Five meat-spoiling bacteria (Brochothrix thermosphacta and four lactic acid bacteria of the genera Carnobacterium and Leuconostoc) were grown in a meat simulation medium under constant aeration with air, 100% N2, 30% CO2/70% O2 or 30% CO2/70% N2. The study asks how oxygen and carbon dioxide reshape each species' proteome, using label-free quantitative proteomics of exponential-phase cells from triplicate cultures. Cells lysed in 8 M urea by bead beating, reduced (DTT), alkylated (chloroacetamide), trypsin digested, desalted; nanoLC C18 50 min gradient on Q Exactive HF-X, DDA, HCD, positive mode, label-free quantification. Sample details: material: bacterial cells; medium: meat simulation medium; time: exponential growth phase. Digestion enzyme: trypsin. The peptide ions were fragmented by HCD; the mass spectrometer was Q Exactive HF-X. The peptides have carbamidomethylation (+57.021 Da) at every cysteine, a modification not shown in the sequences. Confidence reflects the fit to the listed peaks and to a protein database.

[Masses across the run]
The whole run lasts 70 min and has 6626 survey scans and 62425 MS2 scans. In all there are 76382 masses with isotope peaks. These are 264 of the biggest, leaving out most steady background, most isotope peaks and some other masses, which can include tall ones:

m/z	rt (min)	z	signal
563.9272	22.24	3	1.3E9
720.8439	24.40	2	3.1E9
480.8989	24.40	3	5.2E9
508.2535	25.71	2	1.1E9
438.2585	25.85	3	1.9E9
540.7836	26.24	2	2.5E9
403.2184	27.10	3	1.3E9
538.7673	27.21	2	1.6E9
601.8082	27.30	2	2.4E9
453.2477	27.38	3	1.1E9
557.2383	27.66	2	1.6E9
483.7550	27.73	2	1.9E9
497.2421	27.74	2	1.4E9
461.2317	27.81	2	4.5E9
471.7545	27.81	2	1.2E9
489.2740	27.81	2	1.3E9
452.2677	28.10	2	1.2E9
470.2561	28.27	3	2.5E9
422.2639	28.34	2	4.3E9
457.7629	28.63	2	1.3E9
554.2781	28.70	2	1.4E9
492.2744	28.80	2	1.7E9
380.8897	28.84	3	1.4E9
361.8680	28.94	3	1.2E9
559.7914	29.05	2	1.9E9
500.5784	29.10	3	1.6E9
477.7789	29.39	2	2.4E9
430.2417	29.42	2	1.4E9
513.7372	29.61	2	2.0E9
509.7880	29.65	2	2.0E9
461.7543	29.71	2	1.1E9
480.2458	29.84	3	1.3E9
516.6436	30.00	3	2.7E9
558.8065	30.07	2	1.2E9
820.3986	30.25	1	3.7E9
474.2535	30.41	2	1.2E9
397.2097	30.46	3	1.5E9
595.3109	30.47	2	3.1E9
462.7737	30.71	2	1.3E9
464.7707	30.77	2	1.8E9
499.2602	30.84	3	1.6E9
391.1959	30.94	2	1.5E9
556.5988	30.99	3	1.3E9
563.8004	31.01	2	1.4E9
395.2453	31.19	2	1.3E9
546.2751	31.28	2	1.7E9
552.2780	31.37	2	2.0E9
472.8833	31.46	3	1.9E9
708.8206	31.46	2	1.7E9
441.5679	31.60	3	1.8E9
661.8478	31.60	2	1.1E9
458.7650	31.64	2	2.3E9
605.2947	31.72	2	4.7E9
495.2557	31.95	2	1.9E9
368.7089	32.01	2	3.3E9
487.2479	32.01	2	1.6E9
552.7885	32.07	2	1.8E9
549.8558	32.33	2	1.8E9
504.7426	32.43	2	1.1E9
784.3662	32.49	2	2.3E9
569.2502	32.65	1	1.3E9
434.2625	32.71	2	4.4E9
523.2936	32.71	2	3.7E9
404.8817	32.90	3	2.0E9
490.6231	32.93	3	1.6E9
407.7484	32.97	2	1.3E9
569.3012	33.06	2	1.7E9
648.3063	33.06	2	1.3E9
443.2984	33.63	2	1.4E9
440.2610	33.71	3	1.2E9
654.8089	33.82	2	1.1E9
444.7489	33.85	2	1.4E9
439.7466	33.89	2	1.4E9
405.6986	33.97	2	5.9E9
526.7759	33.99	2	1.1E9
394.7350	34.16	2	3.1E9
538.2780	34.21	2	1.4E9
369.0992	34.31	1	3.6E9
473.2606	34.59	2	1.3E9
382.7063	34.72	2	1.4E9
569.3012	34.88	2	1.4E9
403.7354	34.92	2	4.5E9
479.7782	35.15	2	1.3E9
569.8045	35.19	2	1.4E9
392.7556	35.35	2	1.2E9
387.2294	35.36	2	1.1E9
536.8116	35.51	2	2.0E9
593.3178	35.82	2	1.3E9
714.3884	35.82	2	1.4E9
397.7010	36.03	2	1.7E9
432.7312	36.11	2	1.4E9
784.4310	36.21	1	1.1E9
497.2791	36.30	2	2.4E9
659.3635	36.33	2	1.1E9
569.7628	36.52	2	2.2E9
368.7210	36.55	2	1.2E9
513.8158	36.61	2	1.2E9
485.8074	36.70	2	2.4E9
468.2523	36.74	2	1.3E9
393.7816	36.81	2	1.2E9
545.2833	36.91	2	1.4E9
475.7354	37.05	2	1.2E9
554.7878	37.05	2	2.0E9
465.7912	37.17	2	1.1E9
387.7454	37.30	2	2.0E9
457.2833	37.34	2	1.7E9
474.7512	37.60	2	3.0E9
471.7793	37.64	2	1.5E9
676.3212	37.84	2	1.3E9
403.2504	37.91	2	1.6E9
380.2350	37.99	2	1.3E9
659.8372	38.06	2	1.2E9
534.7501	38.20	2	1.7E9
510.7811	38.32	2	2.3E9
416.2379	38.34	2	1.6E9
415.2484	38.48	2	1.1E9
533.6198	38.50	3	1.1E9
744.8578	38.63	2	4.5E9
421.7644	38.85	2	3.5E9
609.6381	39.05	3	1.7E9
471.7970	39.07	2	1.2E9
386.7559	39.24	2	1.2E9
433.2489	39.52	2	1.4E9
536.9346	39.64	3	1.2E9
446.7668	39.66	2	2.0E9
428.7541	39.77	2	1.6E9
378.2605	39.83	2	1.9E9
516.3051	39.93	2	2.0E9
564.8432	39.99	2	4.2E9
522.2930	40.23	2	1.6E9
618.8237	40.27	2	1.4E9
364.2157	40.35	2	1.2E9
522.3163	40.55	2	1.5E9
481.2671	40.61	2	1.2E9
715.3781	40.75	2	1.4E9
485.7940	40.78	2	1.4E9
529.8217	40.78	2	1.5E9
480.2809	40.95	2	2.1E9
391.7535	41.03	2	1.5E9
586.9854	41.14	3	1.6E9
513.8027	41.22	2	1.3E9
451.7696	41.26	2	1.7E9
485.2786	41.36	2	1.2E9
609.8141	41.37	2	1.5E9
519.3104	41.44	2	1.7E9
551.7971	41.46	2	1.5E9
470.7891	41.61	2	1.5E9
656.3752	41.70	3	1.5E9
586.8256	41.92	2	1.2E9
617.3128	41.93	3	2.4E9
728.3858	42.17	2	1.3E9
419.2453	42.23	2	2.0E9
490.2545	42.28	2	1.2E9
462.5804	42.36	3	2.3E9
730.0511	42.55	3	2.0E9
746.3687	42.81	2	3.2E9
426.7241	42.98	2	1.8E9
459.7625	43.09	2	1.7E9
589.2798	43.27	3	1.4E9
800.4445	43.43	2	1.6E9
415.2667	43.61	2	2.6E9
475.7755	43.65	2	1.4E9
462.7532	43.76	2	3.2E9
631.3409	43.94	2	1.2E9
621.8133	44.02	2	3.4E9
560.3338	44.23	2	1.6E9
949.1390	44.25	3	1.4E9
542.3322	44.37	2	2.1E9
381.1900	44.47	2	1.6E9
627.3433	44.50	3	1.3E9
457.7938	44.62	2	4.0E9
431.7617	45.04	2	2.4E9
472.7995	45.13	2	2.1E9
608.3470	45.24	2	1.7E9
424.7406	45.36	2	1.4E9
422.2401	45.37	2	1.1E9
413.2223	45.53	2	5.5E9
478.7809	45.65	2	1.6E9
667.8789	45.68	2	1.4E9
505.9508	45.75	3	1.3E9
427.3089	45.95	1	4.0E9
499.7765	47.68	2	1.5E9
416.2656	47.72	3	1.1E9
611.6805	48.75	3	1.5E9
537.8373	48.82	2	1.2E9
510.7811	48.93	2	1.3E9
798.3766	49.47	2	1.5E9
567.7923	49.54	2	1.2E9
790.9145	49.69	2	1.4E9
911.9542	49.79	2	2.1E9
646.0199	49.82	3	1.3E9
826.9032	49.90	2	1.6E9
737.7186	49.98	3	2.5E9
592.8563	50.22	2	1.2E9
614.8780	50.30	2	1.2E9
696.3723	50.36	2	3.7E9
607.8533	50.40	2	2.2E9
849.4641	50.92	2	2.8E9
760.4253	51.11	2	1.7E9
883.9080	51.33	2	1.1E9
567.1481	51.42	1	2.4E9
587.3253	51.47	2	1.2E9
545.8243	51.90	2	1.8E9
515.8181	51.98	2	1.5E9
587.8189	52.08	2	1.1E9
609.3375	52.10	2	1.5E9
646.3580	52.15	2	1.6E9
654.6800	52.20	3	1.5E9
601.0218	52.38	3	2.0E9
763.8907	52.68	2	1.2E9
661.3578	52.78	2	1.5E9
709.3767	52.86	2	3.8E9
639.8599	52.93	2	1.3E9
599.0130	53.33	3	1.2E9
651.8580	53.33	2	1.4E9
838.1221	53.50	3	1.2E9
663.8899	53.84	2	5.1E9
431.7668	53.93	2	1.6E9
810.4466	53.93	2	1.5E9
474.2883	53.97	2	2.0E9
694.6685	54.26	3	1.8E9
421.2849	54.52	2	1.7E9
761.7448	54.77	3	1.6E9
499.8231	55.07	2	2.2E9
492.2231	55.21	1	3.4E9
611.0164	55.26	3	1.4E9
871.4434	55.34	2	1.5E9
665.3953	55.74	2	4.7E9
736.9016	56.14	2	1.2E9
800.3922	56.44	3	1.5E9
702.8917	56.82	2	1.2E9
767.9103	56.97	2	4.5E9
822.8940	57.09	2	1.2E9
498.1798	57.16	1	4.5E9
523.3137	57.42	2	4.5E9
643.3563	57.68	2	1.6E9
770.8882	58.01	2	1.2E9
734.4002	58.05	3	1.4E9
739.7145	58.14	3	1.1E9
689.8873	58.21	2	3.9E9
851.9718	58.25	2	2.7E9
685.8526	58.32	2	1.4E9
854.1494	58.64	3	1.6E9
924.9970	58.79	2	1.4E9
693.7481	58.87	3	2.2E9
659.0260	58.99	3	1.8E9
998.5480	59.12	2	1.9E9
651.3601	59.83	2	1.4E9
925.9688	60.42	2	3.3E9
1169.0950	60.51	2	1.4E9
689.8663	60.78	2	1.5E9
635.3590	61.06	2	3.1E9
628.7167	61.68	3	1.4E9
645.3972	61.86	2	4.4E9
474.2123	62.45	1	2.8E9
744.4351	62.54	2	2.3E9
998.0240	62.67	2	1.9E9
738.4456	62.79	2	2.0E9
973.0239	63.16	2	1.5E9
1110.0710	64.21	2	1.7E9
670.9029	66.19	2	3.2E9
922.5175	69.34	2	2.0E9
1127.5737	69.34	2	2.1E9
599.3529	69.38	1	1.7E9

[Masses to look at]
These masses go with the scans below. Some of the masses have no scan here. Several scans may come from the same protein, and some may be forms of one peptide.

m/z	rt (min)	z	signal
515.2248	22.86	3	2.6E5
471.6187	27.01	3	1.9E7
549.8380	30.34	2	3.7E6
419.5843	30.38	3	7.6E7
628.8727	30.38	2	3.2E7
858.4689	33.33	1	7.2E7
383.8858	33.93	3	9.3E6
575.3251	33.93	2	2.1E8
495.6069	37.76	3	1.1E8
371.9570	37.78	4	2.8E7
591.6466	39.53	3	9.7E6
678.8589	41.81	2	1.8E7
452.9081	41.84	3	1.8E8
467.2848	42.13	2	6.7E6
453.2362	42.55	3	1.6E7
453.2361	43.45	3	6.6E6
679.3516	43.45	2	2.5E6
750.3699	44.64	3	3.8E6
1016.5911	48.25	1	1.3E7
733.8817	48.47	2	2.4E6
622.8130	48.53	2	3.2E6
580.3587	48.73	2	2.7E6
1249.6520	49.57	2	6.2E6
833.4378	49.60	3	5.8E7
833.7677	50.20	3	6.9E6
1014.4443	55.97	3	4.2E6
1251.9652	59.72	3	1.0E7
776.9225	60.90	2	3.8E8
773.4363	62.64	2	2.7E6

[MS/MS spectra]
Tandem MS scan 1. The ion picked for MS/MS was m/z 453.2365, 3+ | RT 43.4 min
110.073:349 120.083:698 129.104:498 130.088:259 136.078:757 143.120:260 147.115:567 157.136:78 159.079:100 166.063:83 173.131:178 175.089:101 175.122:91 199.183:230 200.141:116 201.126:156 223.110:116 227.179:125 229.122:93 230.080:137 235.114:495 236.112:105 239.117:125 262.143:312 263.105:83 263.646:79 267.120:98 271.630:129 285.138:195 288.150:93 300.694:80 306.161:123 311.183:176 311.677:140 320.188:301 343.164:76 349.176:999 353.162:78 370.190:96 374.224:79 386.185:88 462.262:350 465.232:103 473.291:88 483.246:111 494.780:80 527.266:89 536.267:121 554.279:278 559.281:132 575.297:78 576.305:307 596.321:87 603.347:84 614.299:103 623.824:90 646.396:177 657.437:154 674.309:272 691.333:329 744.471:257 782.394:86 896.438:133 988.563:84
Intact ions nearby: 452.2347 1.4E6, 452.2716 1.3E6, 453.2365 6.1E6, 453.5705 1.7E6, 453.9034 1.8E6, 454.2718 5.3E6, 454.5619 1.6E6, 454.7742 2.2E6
What each peak is: y1 +K at 147.115, y2 +D at 262.143, y3 +S at 349.176, y3^2 at 175.089, y4 +L at 462.262, y5 +N at 576.305, y6 +N(deam) at 691.333, b3 +APH at 306.161, b5 +FT at 554.279, b7 +LN(deam) at 782.394, b8 +N at 896.438, y1-H2O at 129.104, y1-NH3 at 130.088, y5-NH3 at 559.281, y6-NH3 at 674.309, b3-H2O at 288.150, b5-H2O at 536.267, int LS-CO at 173.131, int LS at 201.126, int LN(deam) at 229.122, int N(deam)N at 230.080, int HF at 285.138, int LN(deam)N at 343.164, int HFT at 386.185, H immonium at 110.073, F immonium at 120.083
Candidate peptides: {"APHFTLN(deam)NLSDK": "98%"}
From: Thiol peroxidase (tpx, A0AAW9K8T2)

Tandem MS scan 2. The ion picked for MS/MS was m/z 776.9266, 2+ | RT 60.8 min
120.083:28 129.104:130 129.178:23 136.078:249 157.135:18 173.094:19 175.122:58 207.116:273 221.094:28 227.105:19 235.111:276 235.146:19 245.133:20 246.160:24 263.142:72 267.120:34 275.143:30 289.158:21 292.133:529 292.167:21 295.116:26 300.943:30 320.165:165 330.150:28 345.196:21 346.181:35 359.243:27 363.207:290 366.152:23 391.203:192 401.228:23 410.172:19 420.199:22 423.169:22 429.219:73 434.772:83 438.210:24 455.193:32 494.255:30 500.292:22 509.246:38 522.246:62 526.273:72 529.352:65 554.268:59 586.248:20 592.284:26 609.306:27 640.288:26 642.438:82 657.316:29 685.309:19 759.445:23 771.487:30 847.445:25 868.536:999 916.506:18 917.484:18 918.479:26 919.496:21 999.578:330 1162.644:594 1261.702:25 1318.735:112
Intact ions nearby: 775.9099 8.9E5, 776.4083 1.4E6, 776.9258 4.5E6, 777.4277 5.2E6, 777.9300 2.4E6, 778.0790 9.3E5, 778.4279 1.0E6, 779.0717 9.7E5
What each peak is: y1 +R at 175.122, y2 +A at 246.160, y3 +L at 359.243, y5 +GL at 529.352, y6 +L at 642.438, y7 +E at 771.487, y8 +P at 868.536, y8^2 at 434.772, y9 +M at 999.578, y9^2 at 500.292, y10 +Y at 1162.644, y11 +V at 1261.702, y12 +G at 1318.735, b2 +AY at 235.111, b3 +G at 292.133, b4 +V at 391.203, b5 +Y at 554.268, b6 +M at 685.309, a2 at 207.116, a4 at 363.207, a5 at 526.273, a6 at 657.316, int YG at 221.094, int PE at 227.105, int VY-CO at 235.146, int VY at 263.142, int YM-CO at 267.120, int YM at 295.116, int YGV at 320.165, Y immonium at 136.078
Candidate peptides: {"AYGVYMPELGLLAR": "99%"}
From: Thiol peroxidase (tpx, A0AAW9K8T2)

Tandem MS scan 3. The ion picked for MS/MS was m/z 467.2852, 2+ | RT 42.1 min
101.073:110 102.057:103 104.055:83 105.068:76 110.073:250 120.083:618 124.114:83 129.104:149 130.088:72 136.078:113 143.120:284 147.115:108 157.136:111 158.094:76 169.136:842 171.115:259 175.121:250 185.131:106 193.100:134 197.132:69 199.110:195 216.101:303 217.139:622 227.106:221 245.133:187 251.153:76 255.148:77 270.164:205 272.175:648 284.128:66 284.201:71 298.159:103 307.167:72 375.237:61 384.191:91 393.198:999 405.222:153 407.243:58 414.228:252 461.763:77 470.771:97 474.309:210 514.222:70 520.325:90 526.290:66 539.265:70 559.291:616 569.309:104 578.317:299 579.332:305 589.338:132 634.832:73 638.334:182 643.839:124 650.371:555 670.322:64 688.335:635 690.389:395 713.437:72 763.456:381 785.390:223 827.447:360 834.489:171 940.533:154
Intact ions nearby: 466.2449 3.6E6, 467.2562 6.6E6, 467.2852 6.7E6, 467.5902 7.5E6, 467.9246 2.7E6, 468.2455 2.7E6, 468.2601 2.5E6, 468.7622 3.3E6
What each peak is: y1 +R at 175.121, y4 +IQY at 579.332, y5 +A at 650.371, y6 +I at 763.456, y7 +A at 834.489, b2 +VA at 171.115, b3 +I at 284.201, y1-NH3 at 158.094, a2 at 143.120, Q immonium at 101.073, Y immonium at 136.078
Candidate peptides: {"VAIAIQYR": "99%"}
From: Glycosyl hydrolase family 28-related protein (RAK27_01570, A0AAW9JP36)
Probably mixed in: LMSQLHTDVSLR, charge 3, m/z 467.25; its peaks: b2 at 245.133, y3 at 375.237, y4 at 474.309, y5 at 589.338, y6 at 690.389, y7 at 827.447, y8 at 940.533

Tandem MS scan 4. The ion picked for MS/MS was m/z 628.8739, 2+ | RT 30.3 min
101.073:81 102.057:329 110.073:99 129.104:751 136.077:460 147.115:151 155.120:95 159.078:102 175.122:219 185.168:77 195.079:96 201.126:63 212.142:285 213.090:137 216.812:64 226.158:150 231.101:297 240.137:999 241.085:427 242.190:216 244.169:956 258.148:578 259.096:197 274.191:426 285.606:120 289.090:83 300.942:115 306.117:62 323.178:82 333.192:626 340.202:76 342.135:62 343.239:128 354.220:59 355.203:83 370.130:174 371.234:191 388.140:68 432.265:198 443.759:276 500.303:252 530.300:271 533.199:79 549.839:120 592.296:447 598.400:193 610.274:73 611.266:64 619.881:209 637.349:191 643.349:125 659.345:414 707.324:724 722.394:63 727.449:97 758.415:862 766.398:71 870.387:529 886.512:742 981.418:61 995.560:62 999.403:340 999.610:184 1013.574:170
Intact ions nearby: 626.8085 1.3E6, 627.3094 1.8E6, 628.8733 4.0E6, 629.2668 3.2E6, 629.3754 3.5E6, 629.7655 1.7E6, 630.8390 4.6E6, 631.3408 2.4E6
What each peak is: y1 +K at 147.115, y2 +P at 244.169, y5 +GTQ at 530.300, y6 +E at 659.345, y7 +V at 758.415, y8 +K at 886.512, y8^2 at 443.759, y9^2 +I at 500.303, y10^2 +V at 549.839, b2 +GT at 159.078, b3 +V at 258.148, b4 +I at 371.234, b6 +KV at 598.400, b7 +E at 727.449, b10 +GTQ at 1013.574, y1-H2O at 129.104, y2-H2O at 226.158, y3-H2O at 354.220, y3-NH3 at 355.203, b3-H2O at 240.137, b10-H2O at 995.560, a4 at 343.239, int TV at 201.126, int IK at 242.190, Q immonium at 101.073, E immonium at 102.057
Candidate peptides: {"GTVIKVEGTQPK": "99%"}
From: Thiol peroxidase (tpx, A0AAW9K8T2)
Probably mixed in: EEEYDCVGTR, charge 2, m/z 629.27; its peaks: y1 at 175.122, b2 at 259.096, y3 at 333.192, b3 at 388.140, y4 at 432.265, y5 at 592.296, y6 at 707.324, y7 at 870.387

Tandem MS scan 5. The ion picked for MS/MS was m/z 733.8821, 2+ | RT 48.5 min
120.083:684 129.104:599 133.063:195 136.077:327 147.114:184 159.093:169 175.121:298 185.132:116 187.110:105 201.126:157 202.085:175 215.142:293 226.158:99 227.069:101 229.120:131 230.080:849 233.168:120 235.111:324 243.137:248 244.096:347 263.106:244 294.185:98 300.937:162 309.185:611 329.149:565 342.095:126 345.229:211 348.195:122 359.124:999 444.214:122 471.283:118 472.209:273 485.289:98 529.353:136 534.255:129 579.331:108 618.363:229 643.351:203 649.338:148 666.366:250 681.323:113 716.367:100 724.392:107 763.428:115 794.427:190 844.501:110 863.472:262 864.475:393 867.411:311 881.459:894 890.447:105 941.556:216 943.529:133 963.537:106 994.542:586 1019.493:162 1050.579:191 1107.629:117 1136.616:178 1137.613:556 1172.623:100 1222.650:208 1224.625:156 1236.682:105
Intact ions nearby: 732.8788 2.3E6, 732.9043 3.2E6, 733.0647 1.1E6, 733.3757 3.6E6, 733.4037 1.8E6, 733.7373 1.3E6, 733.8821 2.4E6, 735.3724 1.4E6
What each peak is: y1 +R at 175.121, y3 +GI at 345.229, y5 +AY at 579.331, y6 +S at 666.366, y7 +Q at 794.427, y8 +S at 881.459, y9 +L at 994.542, y10 +L at 1107.629, y11 +D at 1222.650, b2 +DQ at 244.096, b3 +D at 359.124, b4 +L at 472.209, y6-NH3 at 649.338, b2-NH3 at 227.069, b3-NH3 at 342.095, a4 at 444.214, Y immonium at 136.077
Candidate peptides: {"DQDLLSQSAYGIR selected as M+1": "99%"}
From: Glycosyl hydrolase family 28-related protein (RAK27_01570, A0AAW9JP36)

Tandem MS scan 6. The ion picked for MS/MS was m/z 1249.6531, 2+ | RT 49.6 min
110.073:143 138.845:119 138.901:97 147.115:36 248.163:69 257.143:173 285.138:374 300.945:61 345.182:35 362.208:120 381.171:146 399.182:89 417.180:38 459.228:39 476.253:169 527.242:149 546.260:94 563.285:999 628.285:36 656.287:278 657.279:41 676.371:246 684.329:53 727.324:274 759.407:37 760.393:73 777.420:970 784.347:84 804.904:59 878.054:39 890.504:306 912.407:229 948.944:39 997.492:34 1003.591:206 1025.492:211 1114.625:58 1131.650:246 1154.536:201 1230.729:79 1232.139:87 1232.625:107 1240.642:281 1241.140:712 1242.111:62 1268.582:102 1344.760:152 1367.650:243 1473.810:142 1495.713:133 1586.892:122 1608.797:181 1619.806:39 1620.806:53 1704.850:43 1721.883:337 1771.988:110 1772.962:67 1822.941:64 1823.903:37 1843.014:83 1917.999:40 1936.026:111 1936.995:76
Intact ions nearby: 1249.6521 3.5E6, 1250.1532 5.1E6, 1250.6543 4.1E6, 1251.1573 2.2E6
What each peak is: y1 +K at 147.115, y2 +T at 248.163, y3 +N at 362.208, y4 +N at 476.253, y5 +S at 563.285, y6 +I at 676.371, y7 +T at 777.420, y8 +I at 890.504, y9 +L at 1003.591, y10 +Q at 1131.650, y11 +V at 1230.729, y12 +N at 1344.760, y13 +E at 1473.810, y14 +L at 1586.892, y16 +GQ at 1771.988, y17 +A at 1843.014, b2 +HF at 285.138, b3 +N at 399.182, b4 +Q at 527.242, b5 +E at 656.287, b6 +A at 727.324, b7 +G at 784.347, b8 +Q at 912.407, b9 +L at 1025.492, b10 +E at 1154.536, b11 +N at 1268.582, b12 +V at 1367.650, b12^2 at 684.329, b13 +Q at 1495.713, b14 +L at 1608.797, b14^2 at 804.904, b15 +I at 1721.883, b16 +T at 1822.941, b17 +I at 1936.026, y3-NH3 at 345.182, y4-NH3 at 459.228, y5-NH3 at 546.260, y7-H2O at 759.407, y7-NH3 at 760.393, y10-NH3 at 1114.625, b3-H2O at 381.171, b15-NH3 at 1704.850, b17-H2O at 1917.999, a2 at 257.143, a9 at 997.492, precursor-H2O^2 at 1240.642, precursor-NH3^2 at 1241.140, int SNNT at 417.180, H immonium at 110.073
Candidate peptides: {"HFNQEAGQLENVQLITISNNTK": "99%"}
From: Thiol peroxidase (tpx, A0AAW9K8T2)

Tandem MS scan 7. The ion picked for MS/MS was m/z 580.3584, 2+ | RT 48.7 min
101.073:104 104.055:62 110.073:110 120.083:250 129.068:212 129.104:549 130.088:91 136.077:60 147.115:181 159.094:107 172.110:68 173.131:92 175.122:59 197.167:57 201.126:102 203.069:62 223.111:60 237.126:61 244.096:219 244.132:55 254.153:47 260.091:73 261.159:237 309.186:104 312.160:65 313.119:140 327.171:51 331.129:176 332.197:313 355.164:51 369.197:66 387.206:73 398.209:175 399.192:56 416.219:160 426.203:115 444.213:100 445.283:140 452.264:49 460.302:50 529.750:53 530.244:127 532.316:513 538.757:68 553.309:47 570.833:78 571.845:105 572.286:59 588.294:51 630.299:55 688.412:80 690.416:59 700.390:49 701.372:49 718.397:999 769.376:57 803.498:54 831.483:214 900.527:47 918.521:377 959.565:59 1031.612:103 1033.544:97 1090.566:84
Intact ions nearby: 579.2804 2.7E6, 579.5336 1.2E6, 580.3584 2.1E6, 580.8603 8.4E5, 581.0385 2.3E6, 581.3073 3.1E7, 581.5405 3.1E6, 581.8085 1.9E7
What each peak is: y1 +K at 147.115, y6 at 690.416, y7 +L at 803.498, y8 +D at 918.521, y9 +I at 1031.612, b6 at 700.390, b8 +LS at 900.527, y1-H2O at 129.104, y1-NH3 at 130.088, precursor-NH3^2 at 571.845
Candidate peptides: {"KIDLTELSIK": "90%"}
From: Threonine/serine exporter family protein (RAK27_03475, A0AAW9JZW5)
Probably mixed in: AGDSLWSIANK, charge 2, m/z 581.31; its peaks: b2 at 129.068, b3 at 244.096, y2 at 261.159, b4 at 331.129, y3 at 332.197, b5 at 444.213, y4 at 445.283, y5 at 532.316, b6 at 630.299, y6 at 718.397, y7 at 831.483, y9 at 1033.544, y10 at 1090.566

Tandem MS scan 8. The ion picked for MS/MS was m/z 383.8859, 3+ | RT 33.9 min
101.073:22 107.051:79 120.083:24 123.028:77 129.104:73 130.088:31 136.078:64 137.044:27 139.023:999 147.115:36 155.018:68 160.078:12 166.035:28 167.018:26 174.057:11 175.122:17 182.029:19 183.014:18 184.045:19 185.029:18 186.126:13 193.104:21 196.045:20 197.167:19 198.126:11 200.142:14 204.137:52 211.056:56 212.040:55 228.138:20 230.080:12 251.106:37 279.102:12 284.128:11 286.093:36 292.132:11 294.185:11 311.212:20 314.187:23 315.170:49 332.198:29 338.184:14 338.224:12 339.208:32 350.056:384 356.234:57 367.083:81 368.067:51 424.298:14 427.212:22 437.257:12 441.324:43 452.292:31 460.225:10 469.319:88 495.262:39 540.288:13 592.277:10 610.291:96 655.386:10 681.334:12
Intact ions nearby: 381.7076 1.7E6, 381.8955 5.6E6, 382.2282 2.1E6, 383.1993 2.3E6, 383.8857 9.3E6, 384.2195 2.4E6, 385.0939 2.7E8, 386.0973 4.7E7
What each peak is: y1 +K at 147.115, y2 +G at 204.137, y3 +Q at 332.198, y4 +Y at 495.262, y5 +D at 610.291, y6 +A at 681.334, b3 +KIN at 356.234, b4 +L at 469.319, b6 +AD at 655.386, y1-H2O at 129.104, y1-NH3 at 130.088, y2-H2O at 186.126, y3-H2O at 314.187, y3-NH3 at 315.170, y5-H2O at 592.277, b3-H2O at 338.224, b3-NH3 at 339.208, b4-NH3 at 452.292, a4 at 441.324, Q immonium at 101.073, Y immonium at 136.078
Candidate peptides: {"KINLADYQGK": "99%"}
From: Thiol peroxidase (tpx, A0AAW9K8T2)

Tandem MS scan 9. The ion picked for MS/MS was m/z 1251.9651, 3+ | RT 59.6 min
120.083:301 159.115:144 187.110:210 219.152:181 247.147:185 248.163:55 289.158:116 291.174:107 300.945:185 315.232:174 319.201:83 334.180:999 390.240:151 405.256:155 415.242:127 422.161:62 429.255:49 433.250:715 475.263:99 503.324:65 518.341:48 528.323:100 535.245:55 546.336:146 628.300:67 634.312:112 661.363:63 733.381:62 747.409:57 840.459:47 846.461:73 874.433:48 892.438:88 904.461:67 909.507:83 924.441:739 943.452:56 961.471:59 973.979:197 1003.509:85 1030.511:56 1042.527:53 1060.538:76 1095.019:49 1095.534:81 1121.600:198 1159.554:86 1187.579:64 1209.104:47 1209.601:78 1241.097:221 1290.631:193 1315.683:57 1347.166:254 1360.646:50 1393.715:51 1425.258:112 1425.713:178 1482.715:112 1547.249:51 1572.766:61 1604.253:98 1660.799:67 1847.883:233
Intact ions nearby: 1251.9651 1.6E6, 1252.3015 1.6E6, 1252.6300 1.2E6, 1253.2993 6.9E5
What each peak is: y2 +TK at 248.163, y3 +A at 319.201, y4 +A at 390.240, y5 +L at 503.324, y9 at 909.507, y11 +PD at 1121.600, y17 at 1847.883, y17^2 at 924.441, y18^2 +V at 973.979, y19^2 +I at 1030.511, y20^2 +E at 1095.019, y21^2 +E at 1159.554, y22^2 +Y at 1241.097, y23^2 +V at 1290.631, y24^2 +L at 1347.166, y27^2 +DGV at 1482.715, y29^2 +DQ at 1604.253, y30^2 +I at 1660.799, b2 +SV at 187.110, b3 +F at 334.180, b4 +V at 433.250, b5 +I at 546.336, b6 +D at 661.363, b8 +QD at 904.461, b9 +G at 961.471, b10 +V at 1060.538, y17-CH4SO^2 at 892.438, b4-H2O at 415.242, b5-H2O at 528.323, b9-H2O at 943.452, b10-H2O at 1042.527, a2 at 159.115, a4 at 405.256, a5 at 518.341, int VF-CO at 219.152, int VF at 247.147, int YEE at 422.161, int FVID at 475.263, int YEEI at 535.245, F immonium at 120.083
Candidate peptides: {"SVFVIDQDGVLVYEEIVPEM(ox)SHEPDYTAALAATK selected as M+1": "98%"}
From: Thiol peroxidase (tpx, A0AAW9K8T2)

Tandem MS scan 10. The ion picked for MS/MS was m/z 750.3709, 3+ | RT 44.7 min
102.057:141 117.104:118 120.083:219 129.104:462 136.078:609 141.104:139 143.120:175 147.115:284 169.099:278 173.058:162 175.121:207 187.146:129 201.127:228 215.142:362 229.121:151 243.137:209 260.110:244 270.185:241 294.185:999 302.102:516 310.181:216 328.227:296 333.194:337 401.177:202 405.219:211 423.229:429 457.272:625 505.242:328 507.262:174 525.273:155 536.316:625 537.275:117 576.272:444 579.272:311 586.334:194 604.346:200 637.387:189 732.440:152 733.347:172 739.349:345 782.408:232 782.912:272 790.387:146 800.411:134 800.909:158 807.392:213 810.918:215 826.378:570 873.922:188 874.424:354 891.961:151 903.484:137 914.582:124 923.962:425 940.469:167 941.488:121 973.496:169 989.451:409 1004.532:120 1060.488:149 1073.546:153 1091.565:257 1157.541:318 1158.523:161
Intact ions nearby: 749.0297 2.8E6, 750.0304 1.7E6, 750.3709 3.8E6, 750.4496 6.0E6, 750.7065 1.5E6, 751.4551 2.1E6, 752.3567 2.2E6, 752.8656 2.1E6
What each peak is: y1 +R at 175.121, y3 +GT at 333.194, y5 +GD at 505.242, y7 +YA at 739.349, y8 +S at 826.378, y9 +Y at 989.451, y10 +A at 1060.488, y11 +P at 1157.541, y11^2 at 579.272, b8 at 790.387, b9 +I at 903.484, b10 +T at 1004.532, b11 +S at 1091.565, b11-H2O at 1073.546, b11-H2O^2 at 537.275, Y immonium at 136.078
Candidate peptides: {"NPGLHGVDITSPAYSYAGDGTR selected as M+1": "99%"}
From: Glycosyl hydrolase family 28-related protein (RAK27_01570, A0AAW9JP36)

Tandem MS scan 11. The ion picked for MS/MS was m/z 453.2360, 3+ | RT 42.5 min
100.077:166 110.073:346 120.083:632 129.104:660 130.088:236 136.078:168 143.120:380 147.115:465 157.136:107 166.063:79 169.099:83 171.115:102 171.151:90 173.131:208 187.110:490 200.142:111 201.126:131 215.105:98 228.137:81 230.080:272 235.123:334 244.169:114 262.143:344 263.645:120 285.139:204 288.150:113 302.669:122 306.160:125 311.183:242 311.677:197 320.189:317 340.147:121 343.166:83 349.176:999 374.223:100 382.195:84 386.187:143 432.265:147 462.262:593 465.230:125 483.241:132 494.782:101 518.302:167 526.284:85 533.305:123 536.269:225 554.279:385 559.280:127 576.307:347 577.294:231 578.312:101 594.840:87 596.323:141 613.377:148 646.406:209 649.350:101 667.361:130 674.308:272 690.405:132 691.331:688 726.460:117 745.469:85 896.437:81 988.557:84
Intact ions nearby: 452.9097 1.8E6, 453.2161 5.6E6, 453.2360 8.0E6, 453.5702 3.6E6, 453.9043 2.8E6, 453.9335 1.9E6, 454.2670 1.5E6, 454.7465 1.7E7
The same precursor as scan 1. A modification may sit on another residue here, which would move the fragments between the two sites. The peaks in common include scan 1's b3, b5, b8, y1, y2, y3, y4 and y6.
What each peak is: y1 +K at 147.115, y2 +D at 262.143, y3 +S at 349.176, y4 +L at 462.262, y5 +N(deam) at 577.294, y6 +N at 691.331, b2 +AP at 169.099, b3 +H at 306.160, b5 +FT at 554.279, b6 +L at 667.361, b8 +NN(deam) at 896.437, y1-H2O at 129.104, y1-NH3 at 130.088, y5-H2O at 559.280, y6-NH3 at 674.308, b3-H2O at 288.150, b5-H2O at 536.269, b6-H2O at 649.350, a5 at 526.284, int LS-CO at 173.131, int LN-CO at 200.142, int LS at 201.126, int LN at 228.137, int NN(deam) at 230.080, int PH at 235.123, int HF at 285.139, int LNN(deam) at 343.166, int PHF at 382.195, int HFT at 386.187, int PHFT at 483.241, int PHFTL at 596.323, H immonium at 110.073, F immonium at 120.083
Candidate peptides: {"APHFTLNN(deam)LSDK": "55%", "APHFTLN(deam)NLSDK": "45%"}
Localization is not certain.
From: Thiol peroxidase (tpx, A0AAW9K8T2)

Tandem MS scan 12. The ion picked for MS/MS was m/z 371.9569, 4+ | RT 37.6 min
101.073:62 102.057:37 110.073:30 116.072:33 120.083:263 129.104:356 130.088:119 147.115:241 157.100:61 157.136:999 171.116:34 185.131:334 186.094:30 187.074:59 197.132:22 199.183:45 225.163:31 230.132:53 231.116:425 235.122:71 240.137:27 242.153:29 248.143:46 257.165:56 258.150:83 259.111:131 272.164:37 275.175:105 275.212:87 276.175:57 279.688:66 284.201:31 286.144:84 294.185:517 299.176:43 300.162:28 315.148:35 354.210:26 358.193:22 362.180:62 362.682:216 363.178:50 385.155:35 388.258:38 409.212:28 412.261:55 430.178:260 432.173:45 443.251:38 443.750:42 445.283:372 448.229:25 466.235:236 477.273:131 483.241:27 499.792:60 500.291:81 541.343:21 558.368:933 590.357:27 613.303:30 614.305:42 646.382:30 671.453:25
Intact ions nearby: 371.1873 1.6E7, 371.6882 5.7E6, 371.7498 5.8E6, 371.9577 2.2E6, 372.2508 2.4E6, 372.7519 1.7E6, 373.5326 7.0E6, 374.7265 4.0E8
What each peak is: y1 +K at 147.115, y2 +K at 275.212, y4 +SD at 477.273, y5 +L at 590.357, b8^2 at 448.229, y1-H2O at 129.104, y1-NH3 at 130.088, y4-H2O^2 at 230.132, H immonium at 110.073, F immonium at 120.083
Candidate peptides: {"APHFTLNNLSDKK": "90%"}
From: Thiol peroxidase (tpx, A0AAW9K8T2)

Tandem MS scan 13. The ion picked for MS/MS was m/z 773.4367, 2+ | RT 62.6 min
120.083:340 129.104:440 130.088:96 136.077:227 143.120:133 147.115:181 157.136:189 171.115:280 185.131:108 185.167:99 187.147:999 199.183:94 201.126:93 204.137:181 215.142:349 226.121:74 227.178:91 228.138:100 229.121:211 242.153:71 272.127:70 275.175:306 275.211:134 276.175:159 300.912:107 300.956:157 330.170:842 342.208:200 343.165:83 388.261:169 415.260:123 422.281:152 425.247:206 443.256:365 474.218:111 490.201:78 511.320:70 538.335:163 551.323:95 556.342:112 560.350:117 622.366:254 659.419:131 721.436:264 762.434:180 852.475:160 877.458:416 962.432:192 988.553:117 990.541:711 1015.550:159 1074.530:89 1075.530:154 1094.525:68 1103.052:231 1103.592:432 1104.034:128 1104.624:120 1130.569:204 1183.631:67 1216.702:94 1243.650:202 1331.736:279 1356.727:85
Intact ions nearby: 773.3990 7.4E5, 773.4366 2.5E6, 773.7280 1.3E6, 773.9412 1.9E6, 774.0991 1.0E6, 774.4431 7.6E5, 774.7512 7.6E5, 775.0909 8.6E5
What each peak is: y1 +K at 147.115, y2 +G at 204.137, y3 +A at 275.175, y4 +L at 388.261, y7 +TCL at 762.434, y8 +D at 877.458, y9 +L at 990.541, y11 +LL at 1216.702, y12 +D at 1331.736, b2 +TI at 215.142, b3 +D at 330.170, b4 +L at 443.256, b5 +L at 556.342, y1-H2O at 129.104, y1-NH3 at 130.088, b4-H2O at 425.247, b5-H2O at 538.335, a2 at 187.147, a4 at 415.260, int LA-CO at 157.136, int LA at 185.131, int LL-CO at 199.183, int ID-CO at 201.126, int LL at 227.178, int ID at 229.121, int LAG at 242.153, int IDL at 342.208, int LDTC at 490.201
Candidate peptides: {"TIDLLLDTCLLAGK": "90%"}
From: Threonine/serine exporter family protein (RAK27_03475, A0AAW9JZW5)

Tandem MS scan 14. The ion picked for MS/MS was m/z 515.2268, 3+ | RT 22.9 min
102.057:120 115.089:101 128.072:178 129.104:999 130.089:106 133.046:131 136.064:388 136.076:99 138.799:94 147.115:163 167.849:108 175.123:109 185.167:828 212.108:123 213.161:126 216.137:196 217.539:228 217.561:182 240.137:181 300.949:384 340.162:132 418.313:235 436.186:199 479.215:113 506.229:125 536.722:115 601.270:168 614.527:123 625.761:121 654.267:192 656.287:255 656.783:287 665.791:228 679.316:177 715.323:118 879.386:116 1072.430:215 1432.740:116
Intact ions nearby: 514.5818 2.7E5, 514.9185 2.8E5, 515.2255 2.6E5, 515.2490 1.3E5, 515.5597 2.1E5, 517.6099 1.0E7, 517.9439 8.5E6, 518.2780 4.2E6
What each peak is: no assignments
Candidate peptides: unknown

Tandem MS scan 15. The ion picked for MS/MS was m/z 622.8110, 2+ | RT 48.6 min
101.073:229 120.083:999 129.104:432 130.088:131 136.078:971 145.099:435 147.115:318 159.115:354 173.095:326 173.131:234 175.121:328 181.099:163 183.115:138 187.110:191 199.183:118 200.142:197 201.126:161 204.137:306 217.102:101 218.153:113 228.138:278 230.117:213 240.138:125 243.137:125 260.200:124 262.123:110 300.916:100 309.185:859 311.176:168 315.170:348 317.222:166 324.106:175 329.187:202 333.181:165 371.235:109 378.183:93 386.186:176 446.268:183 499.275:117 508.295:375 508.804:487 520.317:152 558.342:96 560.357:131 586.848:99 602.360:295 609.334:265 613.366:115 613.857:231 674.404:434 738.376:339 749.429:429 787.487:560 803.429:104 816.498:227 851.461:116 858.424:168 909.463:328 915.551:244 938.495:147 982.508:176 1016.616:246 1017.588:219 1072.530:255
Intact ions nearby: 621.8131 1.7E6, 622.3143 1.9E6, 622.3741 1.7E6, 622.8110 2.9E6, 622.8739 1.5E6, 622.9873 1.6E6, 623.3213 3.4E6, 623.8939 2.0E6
What each peak is: y1 +K at 147.115, y2 +I at 260.200, y6 at 602.360, y7 +F at 749.429, y8 +C at 909.463, y9 +Y at 1072.530, b2 +TA at 173.095, y1-H2O at 129.104, y1-NH3 at 130.088, y3-H2O at 371.235, a2 at 145.099, int FGG at 262.123, F immonium at 120.083, Y immonium at 136.078
Candidate peptides: {"TAYCFGGVEIK": "99%"}
From: Glycosyl hydrolase family 28-related protein (RAK27_01570, A0AAW9JP36)
Probably mixed in: FTHISTGGGASLEYLEGK, charge 3, m/z 622.99; its peaks: y2 at 204.137, y3 at 333.181, b3 at 386.186, y4 at 446.268, b4 at 499.275, y5 at 609.334, y6 at 738.376, y7 at 851.461, b9 at 858.424, y8 at 938.495

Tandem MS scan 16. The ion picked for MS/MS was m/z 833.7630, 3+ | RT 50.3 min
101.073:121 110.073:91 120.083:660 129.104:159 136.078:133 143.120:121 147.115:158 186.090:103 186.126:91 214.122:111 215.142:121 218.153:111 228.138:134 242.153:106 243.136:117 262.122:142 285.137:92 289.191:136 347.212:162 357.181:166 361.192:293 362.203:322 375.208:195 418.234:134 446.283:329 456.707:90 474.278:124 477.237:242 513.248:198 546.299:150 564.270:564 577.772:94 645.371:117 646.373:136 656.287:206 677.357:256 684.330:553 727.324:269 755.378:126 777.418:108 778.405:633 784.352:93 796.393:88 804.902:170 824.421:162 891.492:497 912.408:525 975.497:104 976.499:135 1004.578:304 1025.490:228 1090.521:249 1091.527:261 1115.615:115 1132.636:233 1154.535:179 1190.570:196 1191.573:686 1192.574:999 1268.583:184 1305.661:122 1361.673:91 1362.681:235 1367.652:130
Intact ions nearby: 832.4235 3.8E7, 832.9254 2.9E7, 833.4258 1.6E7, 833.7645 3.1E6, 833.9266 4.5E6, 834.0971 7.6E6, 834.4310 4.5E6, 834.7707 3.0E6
Against scan 6, the neutral mass is about 0.98 Da heavier. Recurring here: scan 6's b8, b9, b10, b11, b12, b12^2, b14^2 and y1. Shifted by that mass: scan 6's y4 to 477.237, y5 to 564.270, y6 to 677.357, y7 to 778.405, y8 to 891.492.
What each peak is: y1 +K at 147.115, y4 +N(deam)NT at 477.237, y5 +S at 564.270, y6 +I at 677.357, y7 +T at 778.405, y8 +I at 891.492, y9 +L at 1004.578, y10 +Q at 1132.636, b2 +HF at 285.137, b5 +NQE at 656.287, b6 +A at 727.324, b7 +G at 784.352, b8 +Q at 912.408, b8^2 at 456.707, b9 +L at 1025.490, b9^2 at 513.248, b10 +E at 1154.535, b10^2 at 577.772, b11 +N at 1268.583, b12 +V at 1367.652, b12^2 at 684.330, b14^2 +QL at 804.902, y1-H2O at 129.104, y10-NH3 at 1115.615, b14-NH3^2 at 796.393, int GQ at 186.090, int NV-CO at 186.126, int NV at 214.122, int IT at 215.142, int VQ at 228.138, int QL at 242.153, int LE at 243.136, int FN at 262.122, int LEN at 357.181, Q immonium at 101.073, H immonium at 110.073, F immonium at 120.083
Candidate peptides: {"HFNQEAGQLENVQLITISN(deam)NTK": "90%", "HFNQEAGQLENVQLITISNN(deam)TK": "10%"}
Localization is not certain.
From: Thiol peroxidase (tpx, A0AAW9K8T2)

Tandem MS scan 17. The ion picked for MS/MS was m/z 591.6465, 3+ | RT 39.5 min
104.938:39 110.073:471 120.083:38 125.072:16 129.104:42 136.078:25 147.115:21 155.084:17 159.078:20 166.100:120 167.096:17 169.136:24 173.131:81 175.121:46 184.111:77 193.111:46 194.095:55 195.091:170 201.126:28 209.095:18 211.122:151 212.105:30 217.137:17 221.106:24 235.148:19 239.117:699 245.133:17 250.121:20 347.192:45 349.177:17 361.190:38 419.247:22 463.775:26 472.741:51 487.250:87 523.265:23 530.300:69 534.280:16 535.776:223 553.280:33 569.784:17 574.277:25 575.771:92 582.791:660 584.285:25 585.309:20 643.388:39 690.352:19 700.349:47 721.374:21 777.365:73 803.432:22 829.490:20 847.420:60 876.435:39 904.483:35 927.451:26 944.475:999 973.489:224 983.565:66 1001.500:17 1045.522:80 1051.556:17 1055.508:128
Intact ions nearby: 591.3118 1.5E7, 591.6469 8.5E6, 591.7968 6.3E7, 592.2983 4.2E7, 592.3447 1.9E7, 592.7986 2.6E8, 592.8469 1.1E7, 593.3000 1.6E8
What each peak is: y1 +K at 147.115, y3 +SD at 349.177, y6 +NNL at 690.352, y7 +L at 803.432, y8 +T at 904.483, y9 +F at 1051.556, b2 +TG at 159.078, b7 at 721.374, b7^2 at 361.190, y1-H2O at 129.104, precursor-H2O^3 at 585.309, H immonium at 110.073, F immonium at 120.083
Candidate peptides: {"TGEKAPHFTLNNLSDK selected as M+1": "90%"}
From: Thiol peroxidase (tpx, A0AAW9K8T2)

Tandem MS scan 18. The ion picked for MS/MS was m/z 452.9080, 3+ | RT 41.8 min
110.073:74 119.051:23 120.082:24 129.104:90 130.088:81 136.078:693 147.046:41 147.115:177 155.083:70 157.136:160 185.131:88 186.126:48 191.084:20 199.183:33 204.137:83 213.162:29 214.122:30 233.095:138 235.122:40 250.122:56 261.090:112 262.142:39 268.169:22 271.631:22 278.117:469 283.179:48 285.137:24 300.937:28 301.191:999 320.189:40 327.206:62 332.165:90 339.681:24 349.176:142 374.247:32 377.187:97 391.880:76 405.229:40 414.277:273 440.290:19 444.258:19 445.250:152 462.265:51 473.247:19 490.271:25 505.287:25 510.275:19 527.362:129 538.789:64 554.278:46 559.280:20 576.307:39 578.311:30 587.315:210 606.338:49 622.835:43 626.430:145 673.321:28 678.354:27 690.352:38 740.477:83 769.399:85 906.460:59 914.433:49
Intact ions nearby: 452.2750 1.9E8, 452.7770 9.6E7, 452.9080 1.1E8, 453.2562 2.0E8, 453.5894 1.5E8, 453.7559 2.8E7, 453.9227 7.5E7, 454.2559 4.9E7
Compared with scan 1, this peptide measures about 0.99 Da lighter. Recurring here: that scan's b5, y1, y2, y3, y4 and y5. Moved by the same mass: scan 1's y6 to 690.352.
What each peak is: y1 +K at 147.115, y2 +D at 262.142, y3 +S at 349.176, y4 +L at 462.265, y5 +N at 576.307, y6 +N at 690.352, b5 at 554.278, y1-H2O at 129.104, y1-NH3 at 130.088, y5-NH3 at 559.280, y6-NH3 at 673.321, H immonium at 110.073, F immonium at 120.082
Candidate peptides: {"APHFTLNNLSDK": "90%"}
From: Thiol peroxidase (tpx, A0AAW9K8T2)
Probably mixed in: IAPGIHYTMGGIK, charge 3, m/z 453.25; its peaks: b2 at 185.131, y4 at 374.247, y5 at 505.287, y6 at 606.338, y7 at 769.399, y8 at 906.460

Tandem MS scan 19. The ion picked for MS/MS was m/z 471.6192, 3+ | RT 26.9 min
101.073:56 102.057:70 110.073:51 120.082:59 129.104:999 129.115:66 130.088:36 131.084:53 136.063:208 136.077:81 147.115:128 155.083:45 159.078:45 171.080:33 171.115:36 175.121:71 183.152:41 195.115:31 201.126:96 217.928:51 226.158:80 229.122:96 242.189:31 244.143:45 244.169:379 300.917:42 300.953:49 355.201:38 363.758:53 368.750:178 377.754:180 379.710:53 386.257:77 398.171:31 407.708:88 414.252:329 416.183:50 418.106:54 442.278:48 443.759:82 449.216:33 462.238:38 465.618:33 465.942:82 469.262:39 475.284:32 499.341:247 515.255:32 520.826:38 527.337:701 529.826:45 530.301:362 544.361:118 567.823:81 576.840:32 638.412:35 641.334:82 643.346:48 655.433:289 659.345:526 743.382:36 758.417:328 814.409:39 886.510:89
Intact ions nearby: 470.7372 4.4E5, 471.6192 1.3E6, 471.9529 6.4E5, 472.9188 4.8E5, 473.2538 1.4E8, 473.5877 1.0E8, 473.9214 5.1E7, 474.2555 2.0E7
Against scan 4, this peptide measures about 156.10 Da heavier. Shared peaks include scan 4's y1, y2, y5, y6, y7, y8 and y8^2. Moved by the same mass: scan 4's b3 to 414.252 (b4 here), b4 to 527.337 (b5 here).
What each peak is: y1 +K at 147.115, y2 +P at 244.169, y5 +GTQ at 530.301, y6 +E at 659.345, y7 +V at 758.417, y7^2 at 379.710, y8 +K at 886.510, y8^2 at 443.759, b4 at 414.252, b5 +I at 527.337, b6 +K at 655.433, b7^2 +V at 377.754, b8^2 +E at 442.278, y1-H2O at 129.104, y1-NH3 at 130.088, y2-H2O at 226.158, y3-NH3 at 355.201, y6-H2O at 641.334, b6-NH3 at 638.412, b7-H2O^2 at 368.750, a1 at 129.115, a4 at 386.257, a5 at 499.341, precursor-H2O^3 at 465.618, precursor-NH3^3 at 465.942, int GT-CO at 131.084, int GT at 159.078, int TV at 201.126, int VE at 229.122, int IK at 242.189, int EGTQ at 416.183, Q immonium at 101.073, E immonium at 102.057
Candidate peptides: {"RGTVIKVEGTQPK": "99%"}
From: Thiol peroxidase (tpx, A0AAW9K8T2)

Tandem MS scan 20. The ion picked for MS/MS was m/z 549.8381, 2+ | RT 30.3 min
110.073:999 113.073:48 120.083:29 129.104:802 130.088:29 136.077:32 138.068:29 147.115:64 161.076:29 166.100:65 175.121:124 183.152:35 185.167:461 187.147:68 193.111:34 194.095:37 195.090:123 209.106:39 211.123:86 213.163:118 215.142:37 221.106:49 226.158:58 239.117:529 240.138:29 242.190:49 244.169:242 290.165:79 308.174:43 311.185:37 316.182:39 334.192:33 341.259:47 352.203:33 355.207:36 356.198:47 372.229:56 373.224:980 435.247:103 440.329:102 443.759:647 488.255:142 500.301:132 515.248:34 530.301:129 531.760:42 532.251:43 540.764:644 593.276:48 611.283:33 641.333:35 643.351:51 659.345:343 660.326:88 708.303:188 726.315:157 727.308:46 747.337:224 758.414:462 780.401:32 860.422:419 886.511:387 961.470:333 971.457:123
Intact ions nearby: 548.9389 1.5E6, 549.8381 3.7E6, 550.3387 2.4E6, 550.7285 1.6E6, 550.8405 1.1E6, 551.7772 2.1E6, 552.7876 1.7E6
Compared with scan 4, this peptide measures about 158.07 Da lighter. Recurring here: scan 4's y1, y2, y5, y6, y7, y8, y8^2 and y9^2. Shifted by that mass: that scan's b4 to 213.163 (b2 here), b6 to 440.329 (b4 here).
What each peak is: y1 +K at 147.115, y2 +P at 244.169, y3 +Q at 372.229, y5 +GT at 530.301, y6 +E at 659.345, y7 +V at 758.414, y8 +K at 886.511, y8^2 at 443.759, y9^2 +I at 500.301, b2 +VI at 213.163, b3 +K at 341.259, b4 +V at 440.329, y1-H2O at 129.104, y1-NH3 at 130.088, y2-H2O at 226.158, y6-H2O at 641.333, y8-NH3^2 at 435.247, a2 at 185.167
Candidate peptides: {"VIKVEGTQPK": "99%"}
From: Thiol peroxidase (tpx, A0AAW9K8T2)

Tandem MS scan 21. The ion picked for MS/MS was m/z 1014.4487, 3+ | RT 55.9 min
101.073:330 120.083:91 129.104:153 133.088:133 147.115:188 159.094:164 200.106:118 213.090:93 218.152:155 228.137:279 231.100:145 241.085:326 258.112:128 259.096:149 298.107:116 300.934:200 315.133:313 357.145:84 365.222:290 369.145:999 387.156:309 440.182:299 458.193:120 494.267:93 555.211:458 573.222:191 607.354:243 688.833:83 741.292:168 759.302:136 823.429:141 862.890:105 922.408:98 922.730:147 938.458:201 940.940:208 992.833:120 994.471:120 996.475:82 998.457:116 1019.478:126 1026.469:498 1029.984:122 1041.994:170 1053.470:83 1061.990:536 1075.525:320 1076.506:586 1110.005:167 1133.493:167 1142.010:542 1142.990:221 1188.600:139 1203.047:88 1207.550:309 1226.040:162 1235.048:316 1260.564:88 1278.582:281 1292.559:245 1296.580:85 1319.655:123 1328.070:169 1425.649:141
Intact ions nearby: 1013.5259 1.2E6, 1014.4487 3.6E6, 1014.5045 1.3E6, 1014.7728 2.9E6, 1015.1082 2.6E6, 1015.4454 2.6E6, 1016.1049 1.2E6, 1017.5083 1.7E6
What each peak is: y1 +K at 147.115, y2 +A at 218.152, y3 +F at 365.222, y4 +E at 494.267, y5 +L at 607.354, y7 +TD at 823.429, y8 +D at 938.458, y9 +H at 1075.525, y10 +L at 1188.600, y11 +M at 1319.655, y14^2 +EM(ox)E at 862.890, y16^2 +GV at 940.940, y18^2 +GN at 1026.469, y19^2 +A at 1061.990, y20^2 +C at 1142.010, y21^2 +W at 1235.048, y22^2 +D at 1292.559, y23^2 +A at 1328.070, b2 +EE at 259.096, b3 +Q at 387.156, b4 +A at 458.193, b5 +D at 573.222, b6 +W at 759.302, y1-H2O at 129.104, y18-CH4SO^2 at 994.471, y19-CH4SO^2 at 1029.984, y19-NH3^2 at 1053.470, y20-CH4SO^2 at 1110.005, y20-NH3^2 at 1133.493, y21-CH4SO^2 at 1203.047, y21-H2O^2 at 1226.040, y22-CH4SO^2 at 1260.564, b2-H2O at 241.085, b3-H2O at 369.145, b4-H2O at 440.182, b5-H2O at 555.211, b6-H2O at 741.292, a2 at 231.100, int QA at 200.106, int EQ at 258.112, int QAD at 315.133, Q immonium at 101.073, F immonium at 120.083, W immonium at 159.094
Candidate peptides: {"EEQADWCAGNGVEM(ox)EMLHDTDLEFAK": "85%", "EEQADWCAGNGVEMEM(ox)LHDTDLEFAK": "5%"}
Localization is not certain.
From: Thiol peroxidase (tpx, A0AAW9K8T2)
Probably mixed in: LNMDEFAMGGSTETSYFK, charge 2, m/z 1014.46; its peaks: b2 at 228.137, y9 at 1019.478, y10 at 1076.506, y11 at 1207.550, y12 at 1278.582, y13 at 1425.649

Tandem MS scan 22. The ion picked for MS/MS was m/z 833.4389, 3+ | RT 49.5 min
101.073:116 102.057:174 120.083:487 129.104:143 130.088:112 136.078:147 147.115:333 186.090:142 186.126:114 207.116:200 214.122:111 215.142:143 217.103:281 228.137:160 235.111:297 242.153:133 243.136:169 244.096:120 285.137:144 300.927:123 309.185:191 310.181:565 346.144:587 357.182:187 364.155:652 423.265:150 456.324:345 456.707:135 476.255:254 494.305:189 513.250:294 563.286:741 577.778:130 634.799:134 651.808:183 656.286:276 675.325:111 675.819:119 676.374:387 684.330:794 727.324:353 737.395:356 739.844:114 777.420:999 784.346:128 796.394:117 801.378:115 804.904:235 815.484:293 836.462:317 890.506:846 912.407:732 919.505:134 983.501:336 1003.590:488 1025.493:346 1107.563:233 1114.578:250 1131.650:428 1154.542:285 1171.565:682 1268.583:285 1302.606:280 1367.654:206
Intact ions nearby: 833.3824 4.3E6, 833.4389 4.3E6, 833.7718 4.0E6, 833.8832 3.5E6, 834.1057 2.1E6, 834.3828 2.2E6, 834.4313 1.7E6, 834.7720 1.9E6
The same neutral mass as scan 6, in a different charge state and at about the same time. The peaks in common include scan 6's y1, y4, y5, y6, y7, y8, y9 and y10.
What each peak is: y1 +K at 147.115, y4 +NNT at 476.255, y5 +S at 563.286, y6 +I at 676.374, y7 +T at 777.420, y8 +I at 890.506, y9 +L at 1003.590, y10 +Q at 1131.650, b2 +HF at 285.137, b5 +NQE at 656.286, b6 +A at 727.324, b7 +G at 784.346, b8 +Q at 912.407, b8^2 at 456.707, b9 +L at 1025.493, b9^2 at 513.250, b10 +E at 1154.542, b10^2 at 577.778, b11 +N at 1268.583, b11^2 at 634.799, b12 +V at 1367.654, b12^2 at 684.330, b14^2 +QL at 804.904, y1-H2O at 129.104, y1-NH3 at 130.088, b12-H2O^2 at 675.325, b12-NH3^2 at 675.819, b13-NH3^2 at 739.844, b14-NH3^2 at 796.394, int GQ at 186.090, int NV-CO at 186.126, int NV at 214.122, int IT at 215.142, int VQ at 228.137, int QL at 242.153, int LE at 243.136, int EN at 244.096, int LEN at 357.182, Q immonium at 101.073, E immonium at 102.057, F immonium at 120.083
Candidate peptides: {"HFNQEAGQLENVQLITISNNTK": "99%"}
From: Thiol peroxidase (tpx, A0AAW9K8T2)
Probably mixed in: FSEMGMM(ox)VNEAIYK, charge 2, m/z 833.38; its peaks: b2 at 235.111, y2 at 310.181, b3 at 364.155, y3 at 423.265, y4 at 494.305, y6 at 737.395, y7 at 836.462, y8 at 983.501, y10 at 1171.565, y11 at 1302.606

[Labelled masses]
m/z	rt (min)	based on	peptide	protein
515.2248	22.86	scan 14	unknown	-
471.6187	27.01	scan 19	RGTVIKVEGTQPK	tpx
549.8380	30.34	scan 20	VIKVEGTQPK	tpx
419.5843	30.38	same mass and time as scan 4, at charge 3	GTVIKVEGTQPK	tpx
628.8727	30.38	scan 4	GTVIKVEGTQPK	tpx
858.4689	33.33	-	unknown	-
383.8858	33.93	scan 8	KINLADYQGK	tpx
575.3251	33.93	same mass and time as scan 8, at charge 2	KINLADYQGK	tpx
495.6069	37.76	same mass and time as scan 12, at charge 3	APHFTLNNLSDKK	tpx
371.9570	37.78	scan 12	APHFTLNNLSDKK	tpx
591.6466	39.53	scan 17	TGEKAPHFTLNNLSDK selected as M+1	tpx
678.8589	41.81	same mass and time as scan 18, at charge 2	APHFTLNNLSDK	tpx
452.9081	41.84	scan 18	APHFTLNNLSDK	tpx
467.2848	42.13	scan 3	VAIAIQYR	Glycosyl hydrolase family 28-related protein (A0AAW9JP36)
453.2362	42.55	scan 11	APHFTLNN(deam)LSDK (site uncertain)	tpx
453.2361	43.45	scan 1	APHFTLN(deam)NLSDK	tpx
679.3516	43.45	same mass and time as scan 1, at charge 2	APHFTLN(deam)NLSDK	tpx
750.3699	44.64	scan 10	NPGLHGVDITSPAYSYAGDGTR selected as M+1	Glycosyl hydrolase family 28-related protein (A0AAW9JP36)
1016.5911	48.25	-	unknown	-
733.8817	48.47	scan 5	DQDLLSQSAYGIR selected as M+1	Glycosyl hydrolase family 28-related protein (A0AAW9JP36)
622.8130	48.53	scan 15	TAYCFGGVEIK	Glycosyl hydrolase family 28-related protein (A0AAW9JP36)
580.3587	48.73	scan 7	KIDLTELSIK	Threonine/serine exporter family protein (A0AAW9JZW5)
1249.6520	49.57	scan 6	HFNQEAGQLENVQLITISNNTK	tpx
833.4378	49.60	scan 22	HFNQEAGQLENVQLITISNNTK	tpx
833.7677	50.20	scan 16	HFNQEAGQLENVQLITISN(deam)NTK (site uncertain)	tpx
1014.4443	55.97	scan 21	EEQADWCAGNGVEM(ox)EMLHDTDLEFAK (site uncertain)	tpx
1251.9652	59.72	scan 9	SVFVIDQDGVLVYEEIVPEM(ox)SHEPDYTAALAATK selected as M+1	tpx
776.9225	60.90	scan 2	AYGVYMPELGLLAR	tpx
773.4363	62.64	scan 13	TIDLLLDTCLLAGK	Threonine/serine exporter family protein (A0AAW9JZW5)

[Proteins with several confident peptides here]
- Scans 1, 2, 4, 6, 8, 9, 11, 12, 16, 17, 18, 19, 20, 21 and 22: 11 peptides of Thiol peroxidase (tpx, A0AAW9K8T2). These scans cover residues 6-44 and 65-160 of its 163 residues.
- Scans 3, 5, 10 and 15: 4 peptides of Glycosyl hydrolase family 28-related protein (RAK27_01570, A0AAW9JP36). These scans cover residues 232-253, 325-335, 370-382 and 431-438 of its 471 residues.
- Scans 7 and 13: 2 peptides of Threonine/serine exporter family protein (RAK27_03475, A0AAW9JZW5). These scans cover residues 5-18 and 94-103 of its 250 residues.